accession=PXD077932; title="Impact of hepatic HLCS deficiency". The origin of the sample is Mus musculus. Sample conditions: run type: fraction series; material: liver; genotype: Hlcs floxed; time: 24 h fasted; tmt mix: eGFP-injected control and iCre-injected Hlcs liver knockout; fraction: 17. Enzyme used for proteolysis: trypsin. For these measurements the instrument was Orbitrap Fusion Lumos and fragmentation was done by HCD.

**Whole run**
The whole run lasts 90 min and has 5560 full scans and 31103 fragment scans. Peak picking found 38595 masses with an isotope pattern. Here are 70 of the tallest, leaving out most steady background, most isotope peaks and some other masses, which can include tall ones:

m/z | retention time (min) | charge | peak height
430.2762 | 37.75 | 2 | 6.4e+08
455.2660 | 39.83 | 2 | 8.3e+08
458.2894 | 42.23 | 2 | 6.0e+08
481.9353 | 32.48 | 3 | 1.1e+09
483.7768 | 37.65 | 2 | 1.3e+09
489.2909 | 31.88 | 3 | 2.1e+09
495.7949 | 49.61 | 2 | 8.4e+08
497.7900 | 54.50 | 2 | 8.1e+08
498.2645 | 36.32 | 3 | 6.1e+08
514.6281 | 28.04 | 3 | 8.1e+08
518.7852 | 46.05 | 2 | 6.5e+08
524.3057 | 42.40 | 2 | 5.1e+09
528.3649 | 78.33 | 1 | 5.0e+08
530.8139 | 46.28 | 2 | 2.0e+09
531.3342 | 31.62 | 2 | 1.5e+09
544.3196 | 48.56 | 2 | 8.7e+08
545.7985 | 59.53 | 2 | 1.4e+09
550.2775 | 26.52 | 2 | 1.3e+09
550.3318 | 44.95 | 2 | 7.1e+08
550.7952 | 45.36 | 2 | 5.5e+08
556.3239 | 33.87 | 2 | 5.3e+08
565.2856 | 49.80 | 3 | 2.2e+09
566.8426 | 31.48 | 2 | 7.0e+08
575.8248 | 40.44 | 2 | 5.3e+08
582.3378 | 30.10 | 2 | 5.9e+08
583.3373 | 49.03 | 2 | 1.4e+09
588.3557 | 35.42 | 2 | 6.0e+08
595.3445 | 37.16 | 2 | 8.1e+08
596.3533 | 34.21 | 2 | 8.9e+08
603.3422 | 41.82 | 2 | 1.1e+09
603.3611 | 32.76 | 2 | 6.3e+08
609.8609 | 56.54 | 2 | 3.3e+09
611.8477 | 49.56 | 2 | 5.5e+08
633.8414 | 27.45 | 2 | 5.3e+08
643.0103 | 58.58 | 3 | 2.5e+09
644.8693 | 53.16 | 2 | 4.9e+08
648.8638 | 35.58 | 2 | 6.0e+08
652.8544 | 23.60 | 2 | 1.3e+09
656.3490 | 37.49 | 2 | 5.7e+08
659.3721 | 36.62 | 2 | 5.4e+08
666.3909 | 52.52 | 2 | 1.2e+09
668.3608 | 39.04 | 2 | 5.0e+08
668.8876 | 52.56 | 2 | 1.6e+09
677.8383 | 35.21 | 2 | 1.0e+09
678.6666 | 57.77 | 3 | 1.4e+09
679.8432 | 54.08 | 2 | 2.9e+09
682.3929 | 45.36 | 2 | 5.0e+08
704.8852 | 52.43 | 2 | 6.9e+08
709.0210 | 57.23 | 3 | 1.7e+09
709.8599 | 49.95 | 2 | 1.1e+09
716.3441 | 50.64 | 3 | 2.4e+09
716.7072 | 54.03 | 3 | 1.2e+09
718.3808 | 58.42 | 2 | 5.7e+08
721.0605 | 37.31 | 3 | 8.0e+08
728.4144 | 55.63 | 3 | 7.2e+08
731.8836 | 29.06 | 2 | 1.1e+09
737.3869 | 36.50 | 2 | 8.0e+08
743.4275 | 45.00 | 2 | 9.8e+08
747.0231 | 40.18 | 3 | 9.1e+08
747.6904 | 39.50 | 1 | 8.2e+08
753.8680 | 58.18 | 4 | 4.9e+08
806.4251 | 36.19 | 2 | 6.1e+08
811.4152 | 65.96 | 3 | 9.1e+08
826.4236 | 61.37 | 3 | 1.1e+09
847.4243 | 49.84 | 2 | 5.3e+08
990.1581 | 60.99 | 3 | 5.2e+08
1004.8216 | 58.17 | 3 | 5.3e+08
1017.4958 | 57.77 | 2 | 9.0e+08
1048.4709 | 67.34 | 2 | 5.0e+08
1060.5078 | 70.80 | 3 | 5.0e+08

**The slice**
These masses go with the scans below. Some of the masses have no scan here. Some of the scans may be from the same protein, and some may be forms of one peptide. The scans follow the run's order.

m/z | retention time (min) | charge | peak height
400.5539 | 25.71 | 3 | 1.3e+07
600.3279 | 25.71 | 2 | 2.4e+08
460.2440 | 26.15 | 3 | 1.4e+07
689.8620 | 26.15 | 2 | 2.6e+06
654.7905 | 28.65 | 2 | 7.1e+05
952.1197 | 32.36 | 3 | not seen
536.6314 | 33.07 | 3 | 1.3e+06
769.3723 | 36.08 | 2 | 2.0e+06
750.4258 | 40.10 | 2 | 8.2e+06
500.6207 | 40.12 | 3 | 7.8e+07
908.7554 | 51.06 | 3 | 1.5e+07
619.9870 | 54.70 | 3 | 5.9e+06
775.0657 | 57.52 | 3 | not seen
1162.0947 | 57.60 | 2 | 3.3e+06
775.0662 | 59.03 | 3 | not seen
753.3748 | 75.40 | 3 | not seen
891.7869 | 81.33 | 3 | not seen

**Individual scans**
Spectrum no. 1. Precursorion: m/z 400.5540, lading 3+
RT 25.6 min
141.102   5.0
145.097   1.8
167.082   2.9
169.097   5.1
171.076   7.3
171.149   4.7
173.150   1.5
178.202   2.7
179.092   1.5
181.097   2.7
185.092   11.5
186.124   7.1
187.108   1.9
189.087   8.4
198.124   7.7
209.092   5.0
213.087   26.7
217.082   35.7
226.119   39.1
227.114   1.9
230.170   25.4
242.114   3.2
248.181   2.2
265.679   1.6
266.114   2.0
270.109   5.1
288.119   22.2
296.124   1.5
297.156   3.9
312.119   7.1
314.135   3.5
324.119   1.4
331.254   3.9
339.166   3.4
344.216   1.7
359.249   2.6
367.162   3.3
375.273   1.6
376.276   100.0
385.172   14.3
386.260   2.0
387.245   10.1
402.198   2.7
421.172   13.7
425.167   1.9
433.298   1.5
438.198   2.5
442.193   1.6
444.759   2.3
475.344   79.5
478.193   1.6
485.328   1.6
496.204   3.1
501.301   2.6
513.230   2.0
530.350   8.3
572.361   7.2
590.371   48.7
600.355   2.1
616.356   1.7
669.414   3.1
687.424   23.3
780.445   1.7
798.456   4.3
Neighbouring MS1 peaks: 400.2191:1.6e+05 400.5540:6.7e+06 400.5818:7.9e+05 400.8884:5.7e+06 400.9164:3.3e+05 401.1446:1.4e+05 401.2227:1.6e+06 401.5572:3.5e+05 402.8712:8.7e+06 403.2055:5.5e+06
Explained peaks:
376.276: y1
475.344: y2
590.371: y3
226.119: int. PQ
217.082: b2
213.087: int. PD
230.170: intact tag
687.424: y4
288.119: b3
385.172: b4
185.092: int. PD-CO
189.087: a2
198.124: int. PQ-CO
572.361: y3-H2O
169.097: int. AP
270.109: b3-H2O
141.102: int. AP-CO
798.456: y5-NH3
297.156: int. APQ
367.162: b4-H2O
669.414: y4-H2O
496.204: b5-NH3
359.249: y1-NH3
438.198: int. PQPD
513.230: b5
344.216: y4++
Candidate: TDAPQPDVK[+229.1629] (prob. 99%)
From: Calnexin (Canx, P35564)

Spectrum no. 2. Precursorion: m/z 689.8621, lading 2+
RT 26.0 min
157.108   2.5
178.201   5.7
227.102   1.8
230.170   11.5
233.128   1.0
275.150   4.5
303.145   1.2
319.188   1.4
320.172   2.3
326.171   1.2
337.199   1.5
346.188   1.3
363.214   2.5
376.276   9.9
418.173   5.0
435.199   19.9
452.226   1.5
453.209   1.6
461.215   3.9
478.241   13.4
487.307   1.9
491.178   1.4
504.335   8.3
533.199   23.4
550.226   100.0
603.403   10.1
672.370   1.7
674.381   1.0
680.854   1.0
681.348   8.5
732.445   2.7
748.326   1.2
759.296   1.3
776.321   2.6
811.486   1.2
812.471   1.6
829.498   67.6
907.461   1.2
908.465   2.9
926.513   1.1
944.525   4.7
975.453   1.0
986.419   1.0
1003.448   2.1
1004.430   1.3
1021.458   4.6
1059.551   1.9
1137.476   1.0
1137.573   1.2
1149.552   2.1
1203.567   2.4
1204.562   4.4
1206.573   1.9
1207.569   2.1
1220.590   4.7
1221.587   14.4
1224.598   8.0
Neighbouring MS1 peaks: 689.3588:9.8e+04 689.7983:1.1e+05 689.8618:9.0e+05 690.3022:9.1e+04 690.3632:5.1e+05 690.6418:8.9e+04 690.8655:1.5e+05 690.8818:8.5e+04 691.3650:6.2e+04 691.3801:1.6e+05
Explained peaks:
550.226: b4
829.498: y5
533.199: b4-NH3
435.199: b3
230.170: intact tag
603.403: y3
376.276: y1
681.348: precursor-NH3++
504.335: y2
418.173: b3-NH3
944.525: y6
732.445: y4
776.321: b6
320.172: b2
1003.448: b8
487.307: y2-NH3
1059.551: y7
227.102: int. PE
812.471: y5-NH3
491.178: int. YDDP
759.296: b6-NH3
811.486: y5-H2O
303.145: b2-NH3
326.171: int. PEV
748.326: a6
926.513: y6-H2O
986.419: b8-NH3
975.453: a8
680.854: precursor-H2O++
Candidate: RYDDPEVQK[+229.1629] (prob. 99%)
From: Stress-70 protein, mitochondrial (Hspa9, P38647)

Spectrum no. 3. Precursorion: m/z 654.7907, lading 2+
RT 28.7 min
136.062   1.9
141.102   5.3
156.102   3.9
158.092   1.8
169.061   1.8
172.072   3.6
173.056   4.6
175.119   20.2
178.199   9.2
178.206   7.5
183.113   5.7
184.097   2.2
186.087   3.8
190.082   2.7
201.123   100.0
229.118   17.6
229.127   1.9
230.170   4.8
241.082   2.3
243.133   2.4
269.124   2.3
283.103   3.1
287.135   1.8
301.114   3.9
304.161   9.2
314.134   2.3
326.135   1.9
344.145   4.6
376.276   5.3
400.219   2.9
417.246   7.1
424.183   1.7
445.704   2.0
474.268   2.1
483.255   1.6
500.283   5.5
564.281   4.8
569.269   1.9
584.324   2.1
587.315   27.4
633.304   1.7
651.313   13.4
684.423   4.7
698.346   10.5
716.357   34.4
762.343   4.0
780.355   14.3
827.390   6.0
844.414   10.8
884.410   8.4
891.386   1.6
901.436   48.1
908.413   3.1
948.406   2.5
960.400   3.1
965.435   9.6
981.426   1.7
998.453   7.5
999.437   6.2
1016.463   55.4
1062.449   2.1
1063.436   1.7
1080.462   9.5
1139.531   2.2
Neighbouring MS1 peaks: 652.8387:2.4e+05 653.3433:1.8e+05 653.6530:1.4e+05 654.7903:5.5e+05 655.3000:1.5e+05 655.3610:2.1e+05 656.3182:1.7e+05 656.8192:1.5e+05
Explained peaks:
201.123: a2
1016.463: y9-CH4SO
901.436: y8-CH4SO
716.357: y6-CH4SO
587.315: y5-CH4SO
175.119: y1
229.118: b2
780.355: y6
651.313: y5
844.414: y7-CH4SO
965.435: y8
1080.462: y9
304.161: y2
417.246: y3
500.283: y4-CH4SO
564.281: y4
173.056: int. DG
344.145: b3
762.343: y6-H2O
301.114: int. DGQ
186.087: int. GQ
908.413: y7
400.219: y3-NH3
948.406: y8-NH3
243.133: int. IE
1062.449: y9-H2O
445.704: y7-H2O++
326.135: b3-H2O
158.092: y1-NH3
287.135: y2-NH3
633.304: y5-H2O
1063.436: y9-NH3
891.386: y7-NH3
Candidate: DLDGQESM[+15.9949]IER (prob. 99%)
From: Ubiquitin carboxyl-terminal hydrolase 16 (Usp16, Q99LG0)

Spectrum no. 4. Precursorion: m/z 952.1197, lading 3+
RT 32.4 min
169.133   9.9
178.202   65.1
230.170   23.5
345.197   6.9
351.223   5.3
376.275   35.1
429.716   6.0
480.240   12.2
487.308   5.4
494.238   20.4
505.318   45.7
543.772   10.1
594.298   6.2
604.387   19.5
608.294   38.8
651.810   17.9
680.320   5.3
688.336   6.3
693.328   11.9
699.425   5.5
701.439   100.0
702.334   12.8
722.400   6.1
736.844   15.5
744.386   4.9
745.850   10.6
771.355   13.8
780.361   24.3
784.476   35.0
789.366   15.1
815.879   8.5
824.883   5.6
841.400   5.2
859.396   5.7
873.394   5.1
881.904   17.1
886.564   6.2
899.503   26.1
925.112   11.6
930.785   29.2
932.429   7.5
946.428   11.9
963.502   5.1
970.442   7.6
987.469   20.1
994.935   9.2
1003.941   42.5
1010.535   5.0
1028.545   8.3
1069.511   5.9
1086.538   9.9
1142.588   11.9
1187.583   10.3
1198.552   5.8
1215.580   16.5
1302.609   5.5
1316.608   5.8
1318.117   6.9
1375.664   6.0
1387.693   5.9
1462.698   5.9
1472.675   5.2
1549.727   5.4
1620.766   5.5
Explained peaks:
701.439: y4
505.318: y2
1003.941: b16++
608.294: b8++
376.275: y1
784.476: y5-CH4SO
930.785: precursor-CH4SO+++
899.503: y6-CH4SO
780.361: b12-H2O++
230.170: intact tag
494.238: b6++
987.469: b6
604.387: y3
651.810: b9++
881.904: b14++
1215.580: b8
736.844: b11-H2O++
789.366: b12++
702.334: b10++
946.428: b15++
693.328: b10-H2O++
1142.588: y8-CH4SO
745.850: b11++
1187.583: a8
543.772: b7++
1086.538: b7
994.935: b16-H2O++
815.879: b13-H2O++
1028.545: y7-CH4SO
970.442: b6-NH3
345.197: b1
429.716: b5++
1387.693: y11-CH4SO
1069.511: b7-NH3
1198.552: b8-NH3
824.883: b13++
1302.609: b9
487.308: y2-H2O
351.223: y4++
1472.675: b11-H2O
841.400: b5-NH3
873.394: b14-NH3++
963.502: y6
744.386: b4
Candidate: [+229.1629]-DRNENEVESTSSANEDM[+15.9949]PVEK[+229.1629] (prob. 99%)
From: Retinoic acid receptor RXR-alpha (Rxra, P28700)

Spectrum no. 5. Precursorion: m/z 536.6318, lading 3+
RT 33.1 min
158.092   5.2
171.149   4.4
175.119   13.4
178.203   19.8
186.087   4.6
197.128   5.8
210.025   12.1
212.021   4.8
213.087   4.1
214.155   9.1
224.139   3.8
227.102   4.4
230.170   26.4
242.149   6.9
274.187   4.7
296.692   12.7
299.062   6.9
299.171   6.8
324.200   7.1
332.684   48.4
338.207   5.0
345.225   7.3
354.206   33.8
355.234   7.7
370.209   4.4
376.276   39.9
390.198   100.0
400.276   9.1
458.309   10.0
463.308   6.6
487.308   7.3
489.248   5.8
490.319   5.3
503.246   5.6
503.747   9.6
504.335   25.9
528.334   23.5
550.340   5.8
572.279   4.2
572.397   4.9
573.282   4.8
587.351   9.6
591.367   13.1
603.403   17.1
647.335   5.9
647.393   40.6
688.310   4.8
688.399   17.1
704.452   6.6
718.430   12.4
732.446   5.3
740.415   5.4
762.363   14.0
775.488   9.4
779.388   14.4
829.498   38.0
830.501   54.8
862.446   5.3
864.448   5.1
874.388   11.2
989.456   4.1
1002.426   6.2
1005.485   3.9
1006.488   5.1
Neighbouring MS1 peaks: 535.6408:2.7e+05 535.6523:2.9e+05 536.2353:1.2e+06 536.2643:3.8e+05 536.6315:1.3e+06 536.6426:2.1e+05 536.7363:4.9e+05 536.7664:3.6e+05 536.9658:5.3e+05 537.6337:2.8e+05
Against scan 2, this peptide measures about 229.16 Da heavier. Shared peaks include that scan's y1, y2, y3, y4 and y5. Moved by the same mass: scan 2's b4 to 779.388, b6 to 1005.485.
Explained peaks:
390.198: b4++
332.684: b3++
376.276: y1
829.498: y5
230.170: intact tag
504.335: y2
603.403: y3
779.388: b4
762.363: b4-NH3
487.308: y2-NH3
647.335: b3-NH3
503.246: b6++
732.446: y4
1005.485: b6
Candidate: [+229.1629]-RYDDPEVQK[+229.1629] (prob. 99%)
From: Stress-70 protein, mitochondrial (Hspa9, P38647)

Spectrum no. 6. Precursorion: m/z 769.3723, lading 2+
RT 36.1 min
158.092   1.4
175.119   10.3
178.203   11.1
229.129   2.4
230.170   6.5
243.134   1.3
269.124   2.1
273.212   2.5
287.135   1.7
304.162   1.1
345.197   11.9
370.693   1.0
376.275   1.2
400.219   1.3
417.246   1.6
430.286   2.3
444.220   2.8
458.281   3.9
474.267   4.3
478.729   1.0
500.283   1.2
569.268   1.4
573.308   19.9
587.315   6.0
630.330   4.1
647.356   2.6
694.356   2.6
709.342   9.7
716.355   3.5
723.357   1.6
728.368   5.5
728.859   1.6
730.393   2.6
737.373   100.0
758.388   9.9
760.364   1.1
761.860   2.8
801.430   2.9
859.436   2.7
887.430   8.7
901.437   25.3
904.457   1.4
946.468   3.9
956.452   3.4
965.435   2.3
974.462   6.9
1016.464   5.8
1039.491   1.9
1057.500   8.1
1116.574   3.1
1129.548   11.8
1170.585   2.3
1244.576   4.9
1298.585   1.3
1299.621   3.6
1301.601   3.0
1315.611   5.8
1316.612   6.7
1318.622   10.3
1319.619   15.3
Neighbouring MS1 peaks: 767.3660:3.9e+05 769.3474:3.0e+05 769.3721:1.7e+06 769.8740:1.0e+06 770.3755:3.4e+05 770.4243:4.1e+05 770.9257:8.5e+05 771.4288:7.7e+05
Against scan 3, this peptide measures about 229.16 Da heavier. The peaks in common include that scan's y1, y2, y3 and y8. Shifted by that mass: scan 3's b2 to 458.281, b3 to 573.308.
Explained peaks:
737.373: precursor-CH4SO++
901.437: y8-CH4SO
573.308: b3
345.197: b1
1129.548: y10-CH4SO
175.119: y1
758.388: b5
887.430: b6
1057.500: b8-CH4SO
974.462: b7
230.170: intact tag
587.315: y5-CH4SO
1016.464: y9-CH4SO
630.330: b4
946.468: a7
458.281: b2
1299.621: b10-CH4SO
716.355: y6-CH4SO
956.452: b7-H2O
859.436: a6
730.393: a5
430.286: a2
1170.585: b9-CH4SO
965.435: y8
287.135: y2-NH3
417.246: y3
158.092: y1-NH3
400.219: y3-NH3
500.283: y4-CH4SO
760.364: precursor-H2O++
304.162: y2
Candidate: [+229.1629]-DLDGQESM[+15.9949]IER (prob. 99%)
From: Ubiquitin carboxyl-terminal hydrolase 16 (Usp16, Q99LG0)

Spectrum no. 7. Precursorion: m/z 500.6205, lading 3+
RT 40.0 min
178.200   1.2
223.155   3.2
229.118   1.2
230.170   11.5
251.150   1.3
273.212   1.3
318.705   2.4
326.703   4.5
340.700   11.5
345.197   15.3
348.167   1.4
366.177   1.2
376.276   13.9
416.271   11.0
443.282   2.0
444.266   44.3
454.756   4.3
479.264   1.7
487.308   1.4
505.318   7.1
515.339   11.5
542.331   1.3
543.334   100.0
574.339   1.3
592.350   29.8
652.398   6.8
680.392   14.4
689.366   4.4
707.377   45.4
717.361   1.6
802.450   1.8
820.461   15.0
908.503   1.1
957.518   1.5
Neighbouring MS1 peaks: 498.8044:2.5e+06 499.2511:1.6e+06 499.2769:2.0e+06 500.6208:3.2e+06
Explained peaks:
543.334: b3
707.377: y4
444.266: b2
592.350: y3
345.197: b1
820.461: y5
680.392: b4
376.276: y1
340.700: b4++
515.339: a3
230.170: intact tag
416.271: a2
505.318: y2
652.398: a4
689.366: y4-H2O
454.756: b6++
223.155: int. HI-CO
802.450: y5-H2O
479.264: y6++
957.518: y6
487.308: y2-H2O
574.339: y3-H2O
251.150: int. HI
229.118: int. ID
366.177: int. HID
908.503: b6
Candidate: [+229.1629]-DVVHIDSEK[+229.1629] (prob. 99%)
From: Protein disulfide-isomerase A5 (Pdia5, Q921X9)

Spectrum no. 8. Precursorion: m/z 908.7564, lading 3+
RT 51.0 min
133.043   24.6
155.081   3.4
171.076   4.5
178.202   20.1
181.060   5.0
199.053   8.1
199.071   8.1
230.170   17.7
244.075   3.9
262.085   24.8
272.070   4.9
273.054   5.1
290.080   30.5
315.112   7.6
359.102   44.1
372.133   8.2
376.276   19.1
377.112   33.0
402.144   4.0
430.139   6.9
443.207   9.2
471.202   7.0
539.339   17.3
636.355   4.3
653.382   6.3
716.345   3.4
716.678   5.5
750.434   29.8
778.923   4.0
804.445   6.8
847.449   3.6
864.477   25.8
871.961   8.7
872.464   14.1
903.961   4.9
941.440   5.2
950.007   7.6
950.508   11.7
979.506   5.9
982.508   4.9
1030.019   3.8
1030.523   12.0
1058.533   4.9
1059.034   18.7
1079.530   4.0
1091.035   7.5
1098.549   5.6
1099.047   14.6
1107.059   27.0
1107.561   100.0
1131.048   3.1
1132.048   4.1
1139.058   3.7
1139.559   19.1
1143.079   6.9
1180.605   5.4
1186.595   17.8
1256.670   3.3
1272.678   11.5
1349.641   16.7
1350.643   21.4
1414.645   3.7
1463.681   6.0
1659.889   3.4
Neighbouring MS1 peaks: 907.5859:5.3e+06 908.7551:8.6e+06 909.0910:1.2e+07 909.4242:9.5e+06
Explained peaks:
359.102: b3-H2O
377.112: b3
290.080: b2
750.434: y4
1107.059: y17-CH4SO++
864.477: y5
262.085: a2
133.043: a1
376.276: y1
230.170: intact tag
539.339: y2
872.464: y12-CH4SO++ M+1
1272.678: y9-CH4SO
871.961: y12-CH4SO++
372.133: int. PGC[+57.0215]G
315.112: int. PGC[+57.0215]
471.202: int. PGC[+57.0215]GV
430.139: b4-H2O
653.382: y3
979.506: y6
272.070: b2-H2O
903.961: y12++
636.355: y3-NH3
1139.058: y17++
847.449: y5-NH3
Candidate: C[+57.0215]ESAPGC[+57.0215]GVWQRPM[+15.9949]IDNPNYK[+229.1629] (prob. 90%)
From: Calnexin (Canx, P35564)

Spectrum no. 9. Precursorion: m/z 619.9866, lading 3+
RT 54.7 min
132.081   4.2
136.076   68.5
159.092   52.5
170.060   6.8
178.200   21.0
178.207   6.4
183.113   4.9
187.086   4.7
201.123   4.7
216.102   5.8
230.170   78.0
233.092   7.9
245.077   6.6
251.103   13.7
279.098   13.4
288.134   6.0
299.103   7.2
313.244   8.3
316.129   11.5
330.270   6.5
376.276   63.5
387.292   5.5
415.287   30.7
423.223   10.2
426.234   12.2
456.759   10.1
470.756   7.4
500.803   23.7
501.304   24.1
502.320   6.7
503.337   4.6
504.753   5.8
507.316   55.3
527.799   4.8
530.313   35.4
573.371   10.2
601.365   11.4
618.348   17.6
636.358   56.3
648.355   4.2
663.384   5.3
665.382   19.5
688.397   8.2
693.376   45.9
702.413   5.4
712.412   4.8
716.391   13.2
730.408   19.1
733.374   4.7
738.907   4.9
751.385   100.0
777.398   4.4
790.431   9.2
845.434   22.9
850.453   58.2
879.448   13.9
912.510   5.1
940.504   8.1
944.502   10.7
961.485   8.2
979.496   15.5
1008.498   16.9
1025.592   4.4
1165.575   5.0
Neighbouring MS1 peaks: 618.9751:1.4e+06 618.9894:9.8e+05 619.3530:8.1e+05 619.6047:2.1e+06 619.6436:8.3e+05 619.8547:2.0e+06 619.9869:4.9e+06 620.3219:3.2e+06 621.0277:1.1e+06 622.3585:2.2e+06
Explained peaks:
751.385: y4
230.170: intact tag
136.076: imm. Y
376.276: y1
850.453: y5
636.358: y3
507.316: y2
159.092: imm. W
693.376: b4
530.313: int. DGK[+229.1629]
415.287: int. GK[+229.1629]
665.382: a4
730.408: int. GK[+229.1629]WE
618.348: y3-H2O
1008.498: b6
979.496: y6
879.448: b5
251.103: a2
279.098: b2
716.391: int. DGK[+229.1629]W
316.129: int. WE
601.365: int. GK[+229.1629]W
790.431: y9++
961.485: y6-H2O
245.077: int. DE
288.134: int. WE-CO
504.753: b6++
387.292: int. GK[+229.1629]-CO
1165.575: y7
733.374: y4-H2O
Candidate: YDGK[+229.1629]WEVDEMK[+229.1629] (prob. 99%)
From: Calnexin (Canx, P35564)

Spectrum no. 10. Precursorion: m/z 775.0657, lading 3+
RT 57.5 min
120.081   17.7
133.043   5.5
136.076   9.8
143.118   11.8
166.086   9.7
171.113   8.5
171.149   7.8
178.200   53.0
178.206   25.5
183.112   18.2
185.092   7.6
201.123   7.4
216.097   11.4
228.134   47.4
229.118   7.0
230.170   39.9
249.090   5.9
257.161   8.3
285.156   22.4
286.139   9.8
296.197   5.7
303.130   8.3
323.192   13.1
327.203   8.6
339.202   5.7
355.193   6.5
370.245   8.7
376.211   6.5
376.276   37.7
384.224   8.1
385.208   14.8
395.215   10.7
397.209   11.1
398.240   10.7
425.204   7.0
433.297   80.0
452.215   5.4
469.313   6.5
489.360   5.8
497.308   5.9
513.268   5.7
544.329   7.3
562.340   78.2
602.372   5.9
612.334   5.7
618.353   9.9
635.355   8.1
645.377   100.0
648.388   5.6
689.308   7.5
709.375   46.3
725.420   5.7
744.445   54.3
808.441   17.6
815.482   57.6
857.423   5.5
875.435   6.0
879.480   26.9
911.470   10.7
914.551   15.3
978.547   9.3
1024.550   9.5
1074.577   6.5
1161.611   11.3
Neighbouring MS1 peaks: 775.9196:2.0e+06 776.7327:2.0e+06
Explained peaks:
645.377: y4-CH4SO
433.297: y2
562.340: y3
815.482: y6-CH4SO
744.445: y5-CH4SO
228.134: b3
709.375: y4
230.170: intact tag
376.276: y1
879.480: y6
808.441: y5
914.551: y7-CH4SO
385.208: int. VGID
323.192: y4-CH4SO++
1161.611: y9-CH4SO
286.139: int. GID
978.547: y7
327.203: b4
303.130: int. TNS
384.224: b5
544.329: y3-H2O
1074.577: y8-CH4SO
469.313: a6
355.193: y4++
497.308: b6
725.420: b8
612.334: b7
133.043: imm. C(cam)
Candidate: GAVVGIDLGTTNSC[+57.0215]VAVM[+15.9949]EGK[+229.1629] (prob. 99%)
From: Stress-70 protein, mitochondrial (Hspa9, P38647)

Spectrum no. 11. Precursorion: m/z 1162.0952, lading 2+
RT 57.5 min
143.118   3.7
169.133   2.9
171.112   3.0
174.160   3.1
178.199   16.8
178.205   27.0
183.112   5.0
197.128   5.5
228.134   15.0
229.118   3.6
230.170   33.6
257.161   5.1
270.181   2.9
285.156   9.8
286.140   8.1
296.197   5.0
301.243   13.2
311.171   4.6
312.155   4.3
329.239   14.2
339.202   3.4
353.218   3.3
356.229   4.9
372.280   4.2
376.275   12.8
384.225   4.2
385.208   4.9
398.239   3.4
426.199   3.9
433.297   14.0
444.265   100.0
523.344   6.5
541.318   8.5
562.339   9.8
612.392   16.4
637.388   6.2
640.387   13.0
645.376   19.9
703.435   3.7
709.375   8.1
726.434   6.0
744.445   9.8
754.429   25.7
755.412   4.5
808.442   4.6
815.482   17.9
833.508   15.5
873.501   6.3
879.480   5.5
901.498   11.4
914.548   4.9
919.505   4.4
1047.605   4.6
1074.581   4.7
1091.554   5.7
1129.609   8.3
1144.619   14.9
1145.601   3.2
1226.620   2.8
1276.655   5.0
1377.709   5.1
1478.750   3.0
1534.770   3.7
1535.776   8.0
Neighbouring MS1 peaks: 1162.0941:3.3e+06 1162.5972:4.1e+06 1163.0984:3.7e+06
Same neutral mass as scan 10, in a different charge state and at about the same time. Recurring here: scan 10's b3, b5, y1, y2, y3, y4, y5 and y6.
Explained peaks:
230.170: intact tag
645.376: y4-CH4SO
815.482: y6-CH4SO
228.134: b3
433.297: y2
376.275: y1
562.339: y3
744.445: y5-CH4SO
709.375: y4
879.480: y6
914.548: y7-CH4SO
356.229: a5
1074.581: y8-CH4SO
808.442: y5
384.225: b5
1534.770: y13-CH4SO
Candidate: GAVVGIDLGTTNSC[+57.0215]VAVM[+15.9949]EGK[+229.1629] (prob. 90%)
From: Stress-70 protein, mitochondrial (Hspa9, P38647)

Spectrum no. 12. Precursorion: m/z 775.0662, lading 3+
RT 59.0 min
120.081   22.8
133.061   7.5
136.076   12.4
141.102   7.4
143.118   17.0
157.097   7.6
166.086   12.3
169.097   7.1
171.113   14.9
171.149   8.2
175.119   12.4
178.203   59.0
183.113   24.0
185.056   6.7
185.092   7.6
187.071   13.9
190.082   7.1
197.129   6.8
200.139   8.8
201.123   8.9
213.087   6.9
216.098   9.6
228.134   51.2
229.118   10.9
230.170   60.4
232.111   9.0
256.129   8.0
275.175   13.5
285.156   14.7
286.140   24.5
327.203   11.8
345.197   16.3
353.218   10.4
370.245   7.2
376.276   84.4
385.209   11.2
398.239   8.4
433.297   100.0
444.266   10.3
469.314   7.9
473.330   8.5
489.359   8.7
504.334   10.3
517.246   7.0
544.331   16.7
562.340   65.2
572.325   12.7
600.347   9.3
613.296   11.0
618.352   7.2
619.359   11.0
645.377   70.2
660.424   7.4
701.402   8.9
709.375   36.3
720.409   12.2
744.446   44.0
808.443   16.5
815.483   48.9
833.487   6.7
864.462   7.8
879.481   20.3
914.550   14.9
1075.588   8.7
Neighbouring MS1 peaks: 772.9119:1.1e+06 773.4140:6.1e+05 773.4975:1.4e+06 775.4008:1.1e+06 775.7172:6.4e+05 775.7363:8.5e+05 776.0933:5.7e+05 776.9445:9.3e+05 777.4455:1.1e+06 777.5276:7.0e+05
The same neutral mass as scan 11, in a different charge state, but 2 min later. Shared peaks include scan 11's b3, y1, y2, y3, y4, y5 and y6.
Explained peaks:
433.297: y2
376.276: y1
645.377: y4-CH4SO
562.340: y3
230.170: intact tag
228.134: b3
815.483: y6-CH4SO
744.446: y5-CH4SO
709.375: y4
286.140: int. GID
879.481: y6
544.331: y3-H2O
808.443: y5
914.550: y7-CH4SO
327.203: b4
385.209: int. VGID
200.139: a3
Candidate: GAVVGIDLGTTNSC[+57.0215]VAVM[+15.9949]EGK[+229.1629] (prob. 90%)
From: Stress-70 protein, mitochondrial (Hspa9, P38647)

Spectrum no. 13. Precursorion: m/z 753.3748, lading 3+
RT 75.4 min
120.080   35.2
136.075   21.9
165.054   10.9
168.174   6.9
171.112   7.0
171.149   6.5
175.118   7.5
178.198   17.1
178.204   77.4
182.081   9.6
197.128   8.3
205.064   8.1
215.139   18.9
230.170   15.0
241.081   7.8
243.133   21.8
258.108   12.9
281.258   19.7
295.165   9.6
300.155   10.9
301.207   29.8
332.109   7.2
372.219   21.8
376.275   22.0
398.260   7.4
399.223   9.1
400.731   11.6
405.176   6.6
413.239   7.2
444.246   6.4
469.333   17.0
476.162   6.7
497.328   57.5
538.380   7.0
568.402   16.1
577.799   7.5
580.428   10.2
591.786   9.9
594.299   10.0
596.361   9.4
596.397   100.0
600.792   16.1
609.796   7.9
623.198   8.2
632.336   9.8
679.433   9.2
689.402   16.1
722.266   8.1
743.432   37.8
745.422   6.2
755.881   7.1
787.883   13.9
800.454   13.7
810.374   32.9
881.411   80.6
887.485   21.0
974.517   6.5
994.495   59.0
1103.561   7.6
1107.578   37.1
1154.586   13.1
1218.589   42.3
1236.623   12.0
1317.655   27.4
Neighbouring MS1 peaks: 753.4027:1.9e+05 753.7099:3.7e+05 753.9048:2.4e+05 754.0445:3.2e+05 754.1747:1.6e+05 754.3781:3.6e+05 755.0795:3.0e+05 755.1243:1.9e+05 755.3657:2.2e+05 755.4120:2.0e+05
Explained peaks:
596.397: b4
497.328: b3
1218.589: b10
743.432: b5
120.080: imm. F
301.207: b1
1317.655: b11
136.075: imm. Y
887.485: b7
469.333: a3
568.402: a4
230.170: intact tag
800.454: b6
1154.586: b10-CH4SO
182.081: y1
295.165: y2
679.433: b5-CH4SO
1103.561: b9
398.260: b2
332.109: int. SED
405.176: int. QEF
974.517: b8
Candidate: [+229.1629]-APVVM[+15.9949]GSSEDVQEFLEIY (prob. 99%)
From: Fructose-1,6-bisphosphatase 1 (Fbp1, Q9QXD6)

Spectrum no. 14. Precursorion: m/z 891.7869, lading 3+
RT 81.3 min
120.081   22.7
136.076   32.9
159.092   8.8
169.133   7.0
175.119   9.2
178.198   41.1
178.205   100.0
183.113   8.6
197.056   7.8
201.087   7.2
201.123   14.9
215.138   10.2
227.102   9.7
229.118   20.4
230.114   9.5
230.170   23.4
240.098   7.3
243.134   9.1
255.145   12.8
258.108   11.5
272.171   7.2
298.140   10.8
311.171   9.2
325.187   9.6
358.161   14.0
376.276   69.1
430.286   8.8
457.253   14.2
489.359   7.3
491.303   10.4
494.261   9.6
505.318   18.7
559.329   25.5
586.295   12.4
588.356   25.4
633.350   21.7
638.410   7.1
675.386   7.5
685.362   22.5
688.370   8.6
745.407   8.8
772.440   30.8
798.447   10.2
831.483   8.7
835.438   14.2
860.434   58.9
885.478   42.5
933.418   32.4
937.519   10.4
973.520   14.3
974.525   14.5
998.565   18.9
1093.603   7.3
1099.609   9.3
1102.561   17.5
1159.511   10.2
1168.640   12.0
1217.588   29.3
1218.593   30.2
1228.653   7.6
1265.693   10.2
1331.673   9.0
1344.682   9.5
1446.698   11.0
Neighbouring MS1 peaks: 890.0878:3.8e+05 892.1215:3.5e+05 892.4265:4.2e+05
Explained peaks:
860.434: b5
885.478: y8
1218.593: b8 M+1
1217.588: b8
559.329: b3
230.170: intact tag
685.362: y6
998.565: y9
1102.561: b7
974.525: b6 M+1
973.520: b6
457.253: y4
358.161: int. DLE
255.145: y2-NH3
586.295: y5
798.447: y7
1099.609: y10
175.119: y1
159.092: imm. W
745.407: b4
430.286: b2
1228.653: y11
272.171: y2
Candidate: [+229.1629]-SIEWDLEDLDETISIVEANPR (prob. 99%)
From: Syntaxin-6 (Stx6, Q9JKK1)

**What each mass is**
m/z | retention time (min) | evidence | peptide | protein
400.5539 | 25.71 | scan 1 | TDAPQPDVK[+229.1629] | Canx
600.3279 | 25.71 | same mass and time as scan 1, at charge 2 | TDAPQPDVK[+229.1629] | Canx
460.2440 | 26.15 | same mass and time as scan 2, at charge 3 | RYDDPEVQK[+229.1629] | Hspa9
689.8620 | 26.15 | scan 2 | RYDDPEVQK[+229.1629] | Hspa9
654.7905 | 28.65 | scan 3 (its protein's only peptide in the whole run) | DLDGQESM[+15.9949]IER | Usp16 (rests on one peptide)
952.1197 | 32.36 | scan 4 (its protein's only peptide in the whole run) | [+229.1629]-DRNENEVESTSSANEDM[+15.9949]PVEK[+229.1629] | Rxra (rests on one peptide)
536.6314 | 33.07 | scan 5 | [+229.1629]-RYDDPEVQK[+229.1629] | Hspa9
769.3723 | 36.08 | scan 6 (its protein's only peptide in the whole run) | [+229.1629]-DLDGQESM[+15.9949]IER | Usp16 (rests on one peptide)
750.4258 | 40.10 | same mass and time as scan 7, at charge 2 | [+229.1629]-DVVHIDSEK[+229.1629] | Pdia5
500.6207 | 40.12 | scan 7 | [+229.1629]-DVVHIDSEK[+229.1629] | Pdia5
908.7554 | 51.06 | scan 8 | C[+57.0215]ESAPGC[+57.0215]GVWQRPM[+15.9949]IDNPNYK[+229.1629] | Canx
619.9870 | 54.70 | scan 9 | YDGK[+229.1629]WEVDEMK[+229.1629] | Canx
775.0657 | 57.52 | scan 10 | GAVVGIDLGTTNSC[+57.0215]VAVM[+15.9949]EGK[+229.1629] | Hspa9
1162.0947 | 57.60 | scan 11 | GAVVGIDLGTTNSC[+57.0215]VAVM[+15.9949]EGK[+229.1629] | Hspa9
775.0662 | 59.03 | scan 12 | GAVVGIDLGTTNSC[+57.0215]VAVM[+15.9949]EGK[+229.1629] | Hspa9
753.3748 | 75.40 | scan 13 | [+229.1629]-APVVM[+15.9949]GSSEDVQEFLEIY | Fbp1
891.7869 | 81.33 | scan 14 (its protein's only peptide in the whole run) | [+229.1629]-SIEWDLEDLDETISIVEANPR | Stx6 (rests on one peptide)

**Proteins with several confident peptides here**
- Scans 1, 8 and 9: 3 peptides of Calnexin (Canx, P35564). These scans cover residues 101-111, 361-381 and 518-526 of its 591 residues.
- Scans 2, 5, 10, 11 and 12: 2 peptides of Stress-70 protein, mitochondrial (Hspa9, P38647). These scans cover residues 53-73 and 127-135 of its 679 residues.